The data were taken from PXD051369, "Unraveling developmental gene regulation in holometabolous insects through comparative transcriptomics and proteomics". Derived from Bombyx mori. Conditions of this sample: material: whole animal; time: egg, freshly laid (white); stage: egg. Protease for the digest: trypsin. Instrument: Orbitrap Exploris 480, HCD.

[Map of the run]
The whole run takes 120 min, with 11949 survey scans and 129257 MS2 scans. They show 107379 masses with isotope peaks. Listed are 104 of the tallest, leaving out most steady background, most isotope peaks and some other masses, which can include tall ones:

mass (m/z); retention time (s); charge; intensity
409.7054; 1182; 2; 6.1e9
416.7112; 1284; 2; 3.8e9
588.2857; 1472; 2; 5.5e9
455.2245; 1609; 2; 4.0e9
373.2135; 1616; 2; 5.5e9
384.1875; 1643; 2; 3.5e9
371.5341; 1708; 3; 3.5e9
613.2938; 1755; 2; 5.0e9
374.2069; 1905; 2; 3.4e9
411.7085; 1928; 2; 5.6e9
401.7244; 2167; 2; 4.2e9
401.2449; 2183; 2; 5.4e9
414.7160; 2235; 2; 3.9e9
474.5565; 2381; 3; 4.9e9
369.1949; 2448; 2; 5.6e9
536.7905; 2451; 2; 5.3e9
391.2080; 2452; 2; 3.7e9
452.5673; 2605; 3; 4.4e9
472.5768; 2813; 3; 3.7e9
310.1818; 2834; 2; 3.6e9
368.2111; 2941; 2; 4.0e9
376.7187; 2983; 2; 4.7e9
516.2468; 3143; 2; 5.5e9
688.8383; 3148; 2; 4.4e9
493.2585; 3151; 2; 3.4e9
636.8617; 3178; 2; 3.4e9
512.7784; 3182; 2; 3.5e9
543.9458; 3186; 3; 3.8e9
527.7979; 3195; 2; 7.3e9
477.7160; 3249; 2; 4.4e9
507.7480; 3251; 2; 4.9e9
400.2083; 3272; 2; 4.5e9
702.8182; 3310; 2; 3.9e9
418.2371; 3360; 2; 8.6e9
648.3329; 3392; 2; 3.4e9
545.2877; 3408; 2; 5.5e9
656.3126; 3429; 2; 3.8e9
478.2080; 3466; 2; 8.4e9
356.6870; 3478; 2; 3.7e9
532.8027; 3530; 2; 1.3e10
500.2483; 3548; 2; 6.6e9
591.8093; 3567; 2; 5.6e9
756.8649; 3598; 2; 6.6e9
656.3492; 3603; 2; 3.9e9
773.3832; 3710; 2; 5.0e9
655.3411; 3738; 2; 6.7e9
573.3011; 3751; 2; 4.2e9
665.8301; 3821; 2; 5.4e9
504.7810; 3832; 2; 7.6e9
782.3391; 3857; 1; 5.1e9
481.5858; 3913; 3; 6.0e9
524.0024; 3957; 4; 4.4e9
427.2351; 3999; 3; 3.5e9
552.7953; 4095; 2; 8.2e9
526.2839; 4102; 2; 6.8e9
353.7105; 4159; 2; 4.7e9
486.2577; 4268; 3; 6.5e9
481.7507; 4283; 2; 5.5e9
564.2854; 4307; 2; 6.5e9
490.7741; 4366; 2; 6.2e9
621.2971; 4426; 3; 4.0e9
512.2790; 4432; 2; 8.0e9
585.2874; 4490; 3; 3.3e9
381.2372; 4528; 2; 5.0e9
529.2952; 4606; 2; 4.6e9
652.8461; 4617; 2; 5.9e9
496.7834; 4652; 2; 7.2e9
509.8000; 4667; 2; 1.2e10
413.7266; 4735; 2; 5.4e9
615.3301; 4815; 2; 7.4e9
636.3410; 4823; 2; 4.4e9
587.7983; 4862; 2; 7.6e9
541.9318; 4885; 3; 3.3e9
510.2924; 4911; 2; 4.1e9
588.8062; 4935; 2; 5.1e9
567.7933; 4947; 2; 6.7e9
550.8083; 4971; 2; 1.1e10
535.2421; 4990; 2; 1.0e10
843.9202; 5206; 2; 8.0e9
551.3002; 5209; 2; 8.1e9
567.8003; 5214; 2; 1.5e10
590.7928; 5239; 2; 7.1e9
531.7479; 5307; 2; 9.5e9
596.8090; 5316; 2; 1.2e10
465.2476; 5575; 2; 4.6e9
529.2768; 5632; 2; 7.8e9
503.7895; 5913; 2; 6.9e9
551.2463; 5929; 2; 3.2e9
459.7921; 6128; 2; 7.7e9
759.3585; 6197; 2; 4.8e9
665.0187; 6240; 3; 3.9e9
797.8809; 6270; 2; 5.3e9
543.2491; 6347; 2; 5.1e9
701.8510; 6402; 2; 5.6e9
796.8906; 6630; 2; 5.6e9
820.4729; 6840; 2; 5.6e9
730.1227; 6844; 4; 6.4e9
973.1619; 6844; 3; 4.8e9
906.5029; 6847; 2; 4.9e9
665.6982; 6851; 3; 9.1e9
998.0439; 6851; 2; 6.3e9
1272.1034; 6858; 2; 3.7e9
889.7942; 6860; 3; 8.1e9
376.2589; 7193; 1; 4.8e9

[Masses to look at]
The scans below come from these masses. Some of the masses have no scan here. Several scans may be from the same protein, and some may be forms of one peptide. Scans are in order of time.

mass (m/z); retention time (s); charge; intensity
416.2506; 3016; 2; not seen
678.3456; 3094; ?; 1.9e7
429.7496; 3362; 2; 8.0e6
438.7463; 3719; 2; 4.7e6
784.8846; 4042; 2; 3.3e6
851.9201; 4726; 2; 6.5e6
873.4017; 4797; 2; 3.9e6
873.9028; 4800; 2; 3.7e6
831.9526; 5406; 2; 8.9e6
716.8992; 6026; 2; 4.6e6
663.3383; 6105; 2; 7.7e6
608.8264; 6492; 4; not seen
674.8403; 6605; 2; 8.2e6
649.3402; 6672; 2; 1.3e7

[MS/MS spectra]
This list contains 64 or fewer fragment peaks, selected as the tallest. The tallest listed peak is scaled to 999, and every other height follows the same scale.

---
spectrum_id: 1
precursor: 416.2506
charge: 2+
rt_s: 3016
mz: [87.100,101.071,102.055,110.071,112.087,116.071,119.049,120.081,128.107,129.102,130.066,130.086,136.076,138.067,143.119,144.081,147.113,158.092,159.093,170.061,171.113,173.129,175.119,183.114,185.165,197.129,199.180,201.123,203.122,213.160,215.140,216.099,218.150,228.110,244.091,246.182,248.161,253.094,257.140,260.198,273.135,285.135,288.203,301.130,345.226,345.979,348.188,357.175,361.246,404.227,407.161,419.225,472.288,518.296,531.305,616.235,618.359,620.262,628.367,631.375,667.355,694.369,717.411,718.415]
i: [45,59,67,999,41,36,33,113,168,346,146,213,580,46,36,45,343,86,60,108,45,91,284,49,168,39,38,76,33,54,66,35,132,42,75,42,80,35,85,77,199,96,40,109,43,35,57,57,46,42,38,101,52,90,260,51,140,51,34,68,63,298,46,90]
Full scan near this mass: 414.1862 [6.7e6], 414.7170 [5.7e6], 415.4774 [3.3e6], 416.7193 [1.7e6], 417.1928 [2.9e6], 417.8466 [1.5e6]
Match: LSLVASGGK (99%)
Ions assigned: 129.102 -> y1-H2O, 130.086 -> y1-NH3, 147.113 -> y1, 173.129 -> a2, 183.114 -> b2-H2O, 201.123 -> b2, 348.188 -> y4, 419.225 -> y5, 518.296 -> y6, 628.367 -> b7, 631.375 -> y7, 718.415 -> y8

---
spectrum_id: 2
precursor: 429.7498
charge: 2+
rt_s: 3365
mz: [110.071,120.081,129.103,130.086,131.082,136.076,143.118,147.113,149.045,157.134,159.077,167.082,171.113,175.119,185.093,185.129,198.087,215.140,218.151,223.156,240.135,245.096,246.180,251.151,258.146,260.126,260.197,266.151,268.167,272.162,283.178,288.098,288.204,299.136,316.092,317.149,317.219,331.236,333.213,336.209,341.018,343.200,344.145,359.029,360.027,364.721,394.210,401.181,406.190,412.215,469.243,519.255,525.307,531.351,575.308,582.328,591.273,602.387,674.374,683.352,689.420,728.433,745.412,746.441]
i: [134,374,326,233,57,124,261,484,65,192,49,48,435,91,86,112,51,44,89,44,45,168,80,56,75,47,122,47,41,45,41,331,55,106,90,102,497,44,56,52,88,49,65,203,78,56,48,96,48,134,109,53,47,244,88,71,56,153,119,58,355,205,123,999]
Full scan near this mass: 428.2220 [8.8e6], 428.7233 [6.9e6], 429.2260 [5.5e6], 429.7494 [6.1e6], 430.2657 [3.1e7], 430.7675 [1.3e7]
Match: LAVDEIAK (99%)
Ions assigned: 129.103 -> y1-H2O, 130.086 -> y1-NH3, 147.113 -> y1, 157.134 -> a2, 185.129 -> b2, 218.151 -> y2, 331.236 -> y3, 575.308 -> y5, 674.374 -> y6, 745.412 -> y7

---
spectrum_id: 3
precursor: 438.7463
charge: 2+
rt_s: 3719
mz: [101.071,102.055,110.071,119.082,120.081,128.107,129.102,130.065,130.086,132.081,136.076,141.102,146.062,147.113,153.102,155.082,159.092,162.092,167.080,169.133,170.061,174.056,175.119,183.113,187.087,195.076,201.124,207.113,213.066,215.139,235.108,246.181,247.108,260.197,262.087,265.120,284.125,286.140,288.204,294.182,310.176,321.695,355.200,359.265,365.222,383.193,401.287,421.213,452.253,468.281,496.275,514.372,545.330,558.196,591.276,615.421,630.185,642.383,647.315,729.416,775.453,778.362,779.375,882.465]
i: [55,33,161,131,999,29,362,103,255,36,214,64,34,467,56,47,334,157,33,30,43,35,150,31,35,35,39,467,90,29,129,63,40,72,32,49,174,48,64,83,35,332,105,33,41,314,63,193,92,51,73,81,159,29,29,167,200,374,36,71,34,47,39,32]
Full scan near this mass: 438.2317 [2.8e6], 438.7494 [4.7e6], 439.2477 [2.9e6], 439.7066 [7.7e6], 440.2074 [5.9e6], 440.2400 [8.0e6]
Match: FSPGEVIK (99%)
Ions assigned: 102.055 -> E immonium, 120.081 -> F immonium, 129.102 -> y1-H2O, 130.086 -> y1-NH3, 147.113 -> y1, 155.082 -> internal PG, 207.113 -> a2, 235.108 -> b2, 260.197 -> y2, 284.125 -> internal PGE, 286.140 -> internal GEV, 321.695 -> y6++, 359.265 -> y3, 383.193 -> internal PGEV, 496.275 -> internal PGEVI, 545.330 -> y5, 642.383 -> y6, 729.416 -> y7

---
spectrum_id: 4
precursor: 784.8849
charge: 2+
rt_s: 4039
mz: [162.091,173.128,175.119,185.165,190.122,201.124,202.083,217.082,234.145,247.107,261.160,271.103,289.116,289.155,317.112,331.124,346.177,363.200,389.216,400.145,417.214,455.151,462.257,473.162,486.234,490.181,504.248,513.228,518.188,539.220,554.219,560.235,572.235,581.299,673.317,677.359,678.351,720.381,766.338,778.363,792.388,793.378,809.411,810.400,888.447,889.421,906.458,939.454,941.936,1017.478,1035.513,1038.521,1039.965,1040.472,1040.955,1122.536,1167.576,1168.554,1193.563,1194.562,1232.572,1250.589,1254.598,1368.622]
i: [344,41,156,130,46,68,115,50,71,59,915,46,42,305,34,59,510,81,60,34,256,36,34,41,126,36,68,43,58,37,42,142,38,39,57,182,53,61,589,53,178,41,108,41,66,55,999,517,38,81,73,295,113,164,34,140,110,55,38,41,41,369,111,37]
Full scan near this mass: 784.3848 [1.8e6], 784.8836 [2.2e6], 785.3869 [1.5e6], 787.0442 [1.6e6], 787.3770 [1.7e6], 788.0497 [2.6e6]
Match: LSNSEVFDSNITSR (99%)
Ions assigned: 173.128 -> a2, 175.119 -> y1, 201.124 -> b2, 271.103 -> internal SNS-H2O, 289.116 -> internal SNS, 317.112 -> internal DSN, 331.124 -> internal NSE, 346.177 -> y3-NH3, 363.200 -> y3, 513.228 -> b5-H2O, 677.359 -> y6, 792.388 -> y7, 939.454 -> y8, 1038.521 -> y9, 1167.576 -> y10, 1254.598 -> y11

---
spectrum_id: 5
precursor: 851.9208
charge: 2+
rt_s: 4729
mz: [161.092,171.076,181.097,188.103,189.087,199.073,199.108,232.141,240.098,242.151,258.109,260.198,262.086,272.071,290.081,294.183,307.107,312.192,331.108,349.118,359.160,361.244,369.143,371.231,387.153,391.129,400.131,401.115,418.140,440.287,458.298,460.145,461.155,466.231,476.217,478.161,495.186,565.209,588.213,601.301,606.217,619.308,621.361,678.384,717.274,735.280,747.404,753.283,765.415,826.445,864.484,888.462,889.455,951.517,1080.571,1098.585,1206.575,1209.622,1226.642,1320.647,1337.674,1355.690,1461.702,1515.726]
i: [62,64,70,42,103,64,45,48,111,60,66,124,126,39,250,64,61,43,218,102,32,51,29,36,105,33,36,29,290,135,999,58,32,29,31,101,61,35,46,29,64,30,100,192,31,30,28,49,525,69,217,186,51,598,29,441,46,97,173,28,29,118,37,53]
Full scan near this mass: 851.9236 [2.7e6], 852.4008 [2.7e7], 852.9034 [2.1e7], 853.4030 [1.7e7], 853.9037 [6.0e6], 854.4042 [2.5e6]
Match: LQTDEDIPSAMNQLK (60%)
Ions assigned: 242.151 -> b2, 260.198 -> y2, 371.231 -> y3-NH3, 888.462 -> y8, 1461.702 -> y13
Probably mixed in: STC[Carbamidomethyl]EQFSVSGYPTLK (2+), giving 189.087 -> b2, 349.118 -> b3, 361.244 -> y3, 458.298 -> y4, 478.161 -> b4, 606.217 -> b5, 621.361 -> y5, 678.384 -> y6, 753.283 -> b6, 765.415 -> y7, 864.484 -> y8, 951.517 -> y9, 1098.585 -> y10, 1226.642 -> y11, 1355.690 -> y12

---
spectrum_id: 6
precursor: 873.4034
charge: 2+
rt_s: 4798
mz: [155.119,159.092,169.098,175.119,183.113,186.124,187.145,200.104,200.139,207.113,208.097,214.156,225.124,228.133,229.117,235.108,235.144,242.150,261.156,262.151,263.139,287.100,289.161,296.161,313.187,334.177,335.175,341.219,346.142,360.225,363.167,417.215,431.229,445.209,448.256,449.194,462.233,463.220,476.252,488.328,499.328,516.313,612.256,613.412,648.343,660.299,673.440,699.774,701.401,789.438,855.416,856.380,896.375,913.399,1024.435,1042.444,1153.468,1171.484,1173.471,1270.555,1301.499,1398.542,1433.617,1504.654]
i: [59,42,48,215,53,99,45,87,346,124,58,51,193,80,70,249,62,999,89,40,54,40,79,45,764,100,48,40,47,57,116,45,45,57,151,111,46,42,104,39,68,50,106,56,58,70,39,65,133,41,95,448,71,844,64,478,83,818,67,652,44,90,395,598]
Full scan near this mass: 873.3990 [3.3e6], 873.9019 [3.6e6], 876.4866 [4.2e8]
Match: LQAYVEEGPFYC[Carbamidomethyl]NR (99%)
Ions assigned: 175.119 -> y1, 200.104 -> internal QA, 207.113 -> internal AY-CO, 214.156 -> a2, 225.124 -> b2-NH3, 229.117 -> internal VE, 235.108 -> internal AY, 235.144 -> internal YV-CO, 242.150 -> b2, 263.139 -> internal YV, 289.161 -> y2, 296.161 -> b3-NH3, 313.187 -> b3, 334.177 -> internal AYV, 363.167 -> internal QAY, 448.256 -> a4, 449.194 -> y3, 462.233 -> internal QAYV, 463.220 -> internal AYVE, 476.252 -> b4, 612.256 -> y4, 856.380 -> y6, 896.375 -> y7-NH3, 913.399 -> y7, 1024.435 -> y8-H2O, 1042.444 -> y8, 1153.468 -> y9-H2O, 1171.484 -> y9, 1270.555 -> y10, 1433.617 -> y11, 1504.654 -> y12

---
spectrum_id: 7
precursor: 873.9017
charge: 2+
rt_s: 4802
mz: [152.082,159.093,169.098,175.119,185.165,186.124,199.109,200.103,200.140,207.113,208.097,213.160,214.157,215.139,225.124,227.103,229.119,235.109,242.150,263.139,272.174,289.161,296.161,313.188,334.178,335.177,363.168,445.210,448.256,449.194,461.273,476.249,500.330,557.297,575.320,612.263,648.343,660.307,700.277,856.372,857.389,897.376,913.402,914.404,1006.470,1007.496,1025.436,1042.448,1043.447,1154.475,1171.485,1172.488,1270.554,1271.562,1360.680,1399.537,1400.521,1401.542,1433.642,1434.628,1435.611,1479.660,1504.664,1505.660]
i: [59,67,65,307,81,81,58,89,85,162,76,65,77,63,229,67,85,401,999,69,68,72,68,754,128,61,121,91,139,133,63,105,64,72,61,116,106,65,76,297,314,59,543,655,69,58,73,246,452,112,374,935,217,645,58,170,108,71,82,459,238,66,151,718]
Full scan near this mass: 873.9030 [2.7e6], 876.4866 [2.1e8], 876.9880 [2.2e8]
Match: LQAYVEEGPFYC[Carbamidomethyl]NR as its M+1 isotope (99%)
Ions assigned: 175.119 -> y1, 214.157 -> a2, 225.124 -> b2-NH3, 242.150 -> b2, 289.161 -> y2, 296.161 -> b3-NH3, 313.188 -> b3, 334.178 -> internal AYV, 363.168 -> internal QAY, 448.256 -> a4, 449.194 -> y3, 476.249 -> b4, 575.320 -> b5, 612.263 -> y4, 856.372 -> y6, 913.402 -> y7, 914.404 -> y7 iso1, 1042.448 -> y8, 1043.447 -> y8 iso1, 1171.485 -> y9, 1172.488 -> y9 iso1, 1270.554 -> y10, 1271.562 -> y10 iso1, 1504.664 -> y12, 1505.660 -> y12 iso1

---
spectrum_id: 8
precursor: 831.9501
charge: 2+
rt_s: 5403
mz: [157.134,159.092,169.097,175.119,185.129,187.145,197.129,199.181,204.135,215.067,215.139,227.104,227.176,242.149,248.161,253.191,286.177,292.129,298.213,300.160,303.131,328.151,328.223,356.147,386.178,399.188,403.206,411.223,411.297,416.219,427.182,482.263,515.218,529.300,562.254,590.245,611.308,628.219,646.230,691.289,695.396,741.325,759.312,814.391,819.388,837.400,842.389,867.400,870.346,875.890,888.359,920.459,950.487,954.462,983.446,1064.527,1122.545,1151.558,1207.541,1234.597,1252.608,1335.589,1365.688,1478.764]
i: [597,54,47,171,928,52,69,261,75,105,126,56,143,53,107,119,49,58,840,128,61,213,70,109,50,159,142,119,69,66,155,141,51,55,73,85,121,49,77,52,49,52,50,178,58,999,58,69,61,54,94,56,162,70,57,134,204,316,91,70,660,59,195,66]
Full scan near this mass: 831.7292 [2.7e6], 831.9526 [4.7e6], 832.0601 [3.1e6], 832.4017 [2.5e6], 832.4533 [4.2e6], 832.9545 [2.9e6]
Match: AILITSNLPEEAYTK (99%)
Ions assigned: 157.134 -> a2, 185.129 -> b2, 187.145 -> internal IT-CO, 197.129 -> internal IT-H2O, 199.181 -> internal IL-CO, 215.139 -> internal IT, 227.104 -> internal PE, 227.176 -> internal IL, 248.161 -> y2, 298.213 -> b3, 303.131 -> internal TSN, 328.223 -> internal LIT, 356.147 -> internal PEE, 411.223 -> y3, 411.297 -> b4, 427.182 -> internal PEEA, 482.263 -> y4, 590.245 -> internal PEEAY, 611.308 -> y5, 819.388 -> y7-H2O, 837.400 -> y7, 950.487 -> y8, 1064.527 -> y9, 1151.558 -> y10, 1234.597 -> y11-H2O, 1252.608 -> y11, 1365.688 -> y12, 1478.764 -> y13

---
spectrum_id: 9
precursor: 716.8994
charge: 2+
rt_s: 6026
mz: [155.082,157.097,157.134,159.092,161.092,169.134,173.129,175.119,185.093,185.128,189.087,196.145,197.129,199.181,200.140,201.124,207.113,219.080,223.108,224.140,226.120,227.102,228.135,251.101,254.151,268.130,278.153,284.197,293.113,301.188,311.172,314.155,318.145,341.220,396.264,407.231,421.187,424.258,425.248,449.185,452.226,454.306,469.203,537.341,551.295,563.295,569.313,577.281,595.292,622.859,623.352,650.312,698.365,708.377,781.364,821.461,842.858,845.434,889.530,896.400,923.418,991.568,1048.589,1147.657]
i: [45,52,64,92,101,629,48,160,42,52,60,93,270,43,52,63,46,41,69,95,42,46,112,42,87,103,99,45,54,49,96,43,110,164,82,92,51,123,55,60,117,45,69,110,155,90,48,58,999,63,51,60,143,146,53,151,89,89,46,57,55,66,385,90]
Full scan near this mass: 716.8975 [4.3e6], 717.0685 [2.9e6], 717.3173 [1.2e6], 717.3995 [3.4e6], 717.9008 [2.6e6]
Match: TSPVGGILIPGYMK (99%)
Ions assigned: 161.092 -> a2, 189.087 -> b2, 228.135 -> internal GGI, 254.151 -> internal PVG, 268.130 -> b3-H2O, 278.153 -> y2, 284.197 -> internal GIL, 311.172 -> internal PVGG, 318.145 -> internal PGY, 341.220 -> internal GGIL, 424.258 -> internal PVGGI, 449.185 -> internal PGYM, 537.341 -> internal PVGGIL, 595.292 -> y5, 622.859 -> y12++, 708.377 -> y6, 821.461 -> y7, 991.568 -> y9, 1048.589 -> y10, 1147.657 -> y11

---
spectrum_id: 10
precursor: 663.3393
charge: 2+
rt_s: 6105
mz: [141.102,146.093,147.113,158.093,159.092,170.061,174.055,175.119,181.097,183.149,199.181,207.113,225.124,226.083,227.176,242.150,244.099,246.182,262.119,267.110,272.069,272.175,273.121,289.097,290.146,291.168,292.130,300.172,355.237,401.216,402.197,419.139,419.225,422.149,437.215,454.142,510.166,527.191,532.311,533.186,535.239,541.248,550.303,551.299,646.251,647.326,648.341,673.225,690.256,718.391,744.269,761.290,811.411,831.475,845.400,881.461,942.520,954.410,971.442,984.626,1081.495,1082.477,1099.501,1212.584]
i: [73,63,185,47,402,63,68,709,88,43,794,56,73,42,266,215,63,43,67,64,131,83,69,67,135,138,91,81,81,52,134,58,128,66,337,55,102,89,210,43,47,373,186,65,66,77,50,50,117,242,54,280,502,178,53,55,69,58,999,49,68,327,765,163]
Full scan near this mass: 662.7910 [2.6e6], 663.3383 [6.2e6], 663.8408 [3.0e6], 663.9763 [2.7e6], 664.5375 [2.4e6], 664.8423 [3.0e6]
Match: ILQC[Carbamidomethyl]FNIFDR (99%)
Ions assigned: 158.093 -> y1-NH3, 175.119 -> y1, 199.181 -> a2, 227.176 -> b2, 242.150 -> internal LQ, 262.119 -> internal FN, 273.121 -> y2-NH3, 289.097 -> internal QC[Carbamidomethyl], 290.146 -> y2, 355.237 -> b3, 422.149 -> internal C[Carbamidomethyl]FN, 437.215 -> y3, 541.248 -> y8-H2O++, 550.303 -> y4, 811.411 -> y6, 954.410 -> y7-NH3, 971.442 -> y7, 1081.495 -> y8-H2O, 1082.477 -> y8-NH3, 1099.501 -> y8, 1212.584 -> y9

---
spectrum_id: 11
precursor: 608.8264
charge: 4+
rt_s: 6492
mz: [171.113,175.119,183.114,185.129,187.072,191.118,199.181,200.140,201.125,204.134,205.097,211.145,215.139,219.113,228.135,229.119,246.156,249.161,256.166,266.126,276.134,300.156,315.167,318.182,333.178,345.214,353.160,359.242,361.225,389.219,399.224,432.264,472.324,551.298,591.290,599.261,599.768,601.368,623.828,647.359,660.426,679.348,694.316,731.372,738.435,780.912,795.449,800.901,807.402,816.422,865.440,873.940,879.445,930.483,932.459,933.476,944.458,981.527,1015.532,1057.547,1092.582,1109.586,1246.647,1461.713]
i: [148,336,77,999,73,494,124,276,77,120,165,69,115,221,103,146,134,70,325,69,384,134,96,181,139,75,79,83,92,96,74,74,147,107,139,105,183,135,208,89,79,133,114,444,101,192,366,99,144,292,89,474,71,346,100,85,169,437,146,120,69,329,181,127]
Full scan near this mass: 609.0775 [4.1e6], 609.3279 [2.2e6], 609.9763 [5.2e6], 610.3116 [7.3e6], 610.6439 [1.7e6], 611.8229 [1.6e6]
Match: LAAFGLLDAVSQHQWGHELIAR (99%)
Ions assigned: 171.113 -> internal GL, 175.119 -> y1, 185.129 -> b2, 187.072 -> internal DA, 191.118 -> internal AF-CO, 201.125 -> internal LD-CO, 205.097 -> internal FG, 219.113 -> internal AF, 229.119 -> internal LD, 246.156 -> y2, 256.166 -> b3, 266.126 -> internal QH, 276.134 -> internal AFG, 300.156 -> internal LDA, 315.167 -> internal VSQ, 318.182 -> internal FGL, 353.160 -> internal SQH, 359.242 -> y3, 389.219 -> y7-H2O++, 399.224 -> internal GLLD, 472.324 -> y4, 601.368 -> y5, 623.828 -> y10++, 679.348 -> y11-NH3++, 731.372 -> y12++, 738.435 -> y6, 780.912 -> y13++, 795.449 -> y7, 816.422 -> y14++, 873.940 -> y15++, 930.483 -> y16++, 981.527 -> y8, 1015.532 -> y18++, 1109.586 -> y9, 1246.647 -> y10

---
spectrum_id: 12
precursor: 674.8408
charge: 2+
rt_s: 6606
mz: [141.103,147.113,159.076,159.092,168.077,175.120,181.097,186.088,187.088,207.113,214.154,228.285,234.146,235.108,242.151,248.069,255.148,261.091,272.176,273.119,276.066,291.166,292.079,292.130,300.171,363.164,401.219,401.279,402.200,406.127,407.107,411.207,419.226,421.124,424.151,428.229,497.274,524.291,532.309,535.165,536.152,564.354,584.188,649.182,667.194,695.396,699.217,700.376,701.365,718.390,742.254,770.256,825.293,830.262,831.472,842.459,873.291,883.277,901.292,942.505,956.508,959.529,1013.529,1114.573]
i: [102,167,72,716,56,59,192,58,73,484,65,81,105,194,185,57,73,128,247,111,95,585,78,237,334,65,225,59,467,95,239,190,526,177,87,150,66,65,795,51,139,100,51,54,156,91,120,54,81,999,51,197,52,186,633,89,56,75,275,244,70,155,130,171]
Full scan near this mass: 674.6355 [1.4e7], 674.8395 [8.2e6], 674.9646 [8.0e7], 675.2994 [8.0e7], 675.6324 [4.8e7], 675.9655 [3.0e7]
Match: SFTGNFMYLLR (90%)
Ions assigned: 175.120 -> y1, 207.113 -> a2, 235.108 -> b2, 564.354 -> y4, 695.396 -> y5, 842.459 -> y6, 956.508 -> y7, 1013.529 -> y8, 1114.573 -> y9
Probably mixed in: MNC[Carbamidomethyl]MEYAYQLWLQGSK (3+), giving 147.113 -> y1, 234.146 -> y2, 291.166 -> y3, 419.226 -> y4, 532.309 -> y5, 718.390 -> y6, 831.472 -> y7, 959.529 -> y8

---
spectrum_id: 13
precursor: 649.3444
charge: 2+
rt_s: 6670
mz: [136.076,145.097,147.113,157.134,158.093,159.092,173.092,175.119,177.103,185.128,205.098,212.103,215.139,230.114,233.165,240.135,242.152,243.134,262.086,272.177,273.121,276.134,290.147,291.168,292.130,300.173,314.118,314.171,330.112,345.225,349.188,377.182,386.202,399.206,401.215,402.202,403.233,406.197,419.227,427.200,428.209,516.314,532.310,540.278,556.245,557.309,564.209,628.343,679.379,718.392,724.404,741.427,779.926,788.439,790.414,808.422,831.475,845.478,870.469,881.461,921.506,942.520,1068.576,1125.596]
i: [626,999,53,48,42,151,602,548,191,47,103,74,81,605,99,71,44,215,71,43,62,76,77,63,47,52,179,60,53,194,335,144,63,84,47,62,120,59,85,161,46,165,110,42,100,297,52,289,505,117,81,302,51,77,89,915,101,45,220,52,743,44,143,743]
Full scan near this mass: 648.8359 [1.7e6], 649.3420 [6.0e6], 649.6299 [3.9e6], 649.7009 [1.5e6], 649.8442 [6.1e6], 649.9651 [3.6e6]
Match: TAGFIEYLLDR (99%)
Ions assigned: 136.076 -> Y immonium, 145.097 -> a2, 158.093 -> y1-NH3, 173.092 -> b2, 175.119 -> y1, 177.103 -> internal GF-CO, 205.098 -> internal GF, 212.103 -> b3-H2O, 215.139 -> internal IE-CO, 230.114 -> b3, 243.134 -> internal IE, 273.121 -> y2-NH3, 276.134 -> internal AGF, 290.147 -> y2, 349.188 -> a4, 377.182 -> b4, 386.202 -> y3-NH3, 403.233 -> y3, 406.197 -> internal IEY, 516.314 -> y4, 679.379 -> y5, 790.414 -> y6-H2O, 808.422 -> y6, 921.506 -> y7, 1068.576 -> y8, 1125.596 -> y9

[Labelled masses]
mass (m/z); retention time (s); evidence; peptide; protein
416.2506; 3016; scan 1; LSLVASGGK; 26S proteasome non-ATPase regulatory subunit 5 (A0A8R2APU6)
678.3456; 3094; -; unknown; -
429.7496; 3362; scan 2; LAVDEIAK; 26S proteasome non-ATPase regulatory subunit 5 (A0A8R2APU6)
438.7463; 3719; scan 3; FSPGEVIK; 26S proteasome non-ATPase regulatory subunit 5 (A0A8R2APU6)
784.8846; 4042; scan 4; LSNSEVFDSNITSR; 26S proteasome non-ATPase regulatory subunit 5 (A0A8R2APU6)
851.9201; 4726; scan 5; LQTDEDIPSAMNQLK (uncertain); 26S proteasome non-ATPase regulatory subunit 5 (A0A8R2APU6), if the peptide is right
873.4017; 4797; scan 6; LQAYVEEGPFYC[Carbamidomethyl]NR; 26S proteasome non-ATPase regulatory subunit 5 (A0A8R2APU6)
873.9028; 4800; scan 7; LQAYVEEGPFYC[Carbamidomethyl]NR as its M+1 isotope; 26S proteasome non-ATPase regulatory subunit 5 (A0A8R2APU6)
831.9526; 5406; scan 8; AILITSNLPEEAYTK; 26S proteasome non-ATPase regulatory subunit 5 (A0A8R2APU6)
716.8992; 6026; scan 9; TSPVGGILIPGYMK; 26S proteasome non-ATPase regulatory subunit 5 (A0A8R2APU6)
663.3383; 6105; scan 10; ILQC[Carbamidomethyl]FNIFDR; 26S proteasome non-ATPase regulatory subunit 5 (A0A8R2APU6)
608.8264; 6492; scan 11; LAAFGLLDAVSQHQWGHELIAR; 26S proteasome non-ATPase regulatory subunit 5 (A0A8R2APU6)
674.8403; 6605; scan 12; SFTGNFMYLLR; 26S proteasome non-ATPase regulatory subunit 5 (A0A8R2APU6)
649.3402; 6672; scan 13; TAGFIEYLLDR; 26S proteasome non-ATPase regulatory subunit 5 (A0A8R2APU6)

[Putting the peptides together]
- Scans 1, 2, 3, 4, 6, 7, 8, 9, 10, 11, 12 and 13: 11 peptides of 26S proteasome non-ATPase regulatory subunit 5 (A0A8R2APU6). These scans cover residues 52-61, 78-96, 105-112, 148-162, 258-271, 325-333, 416-448 and 467-494 of its 504 residues. Scan 5 may belong here too.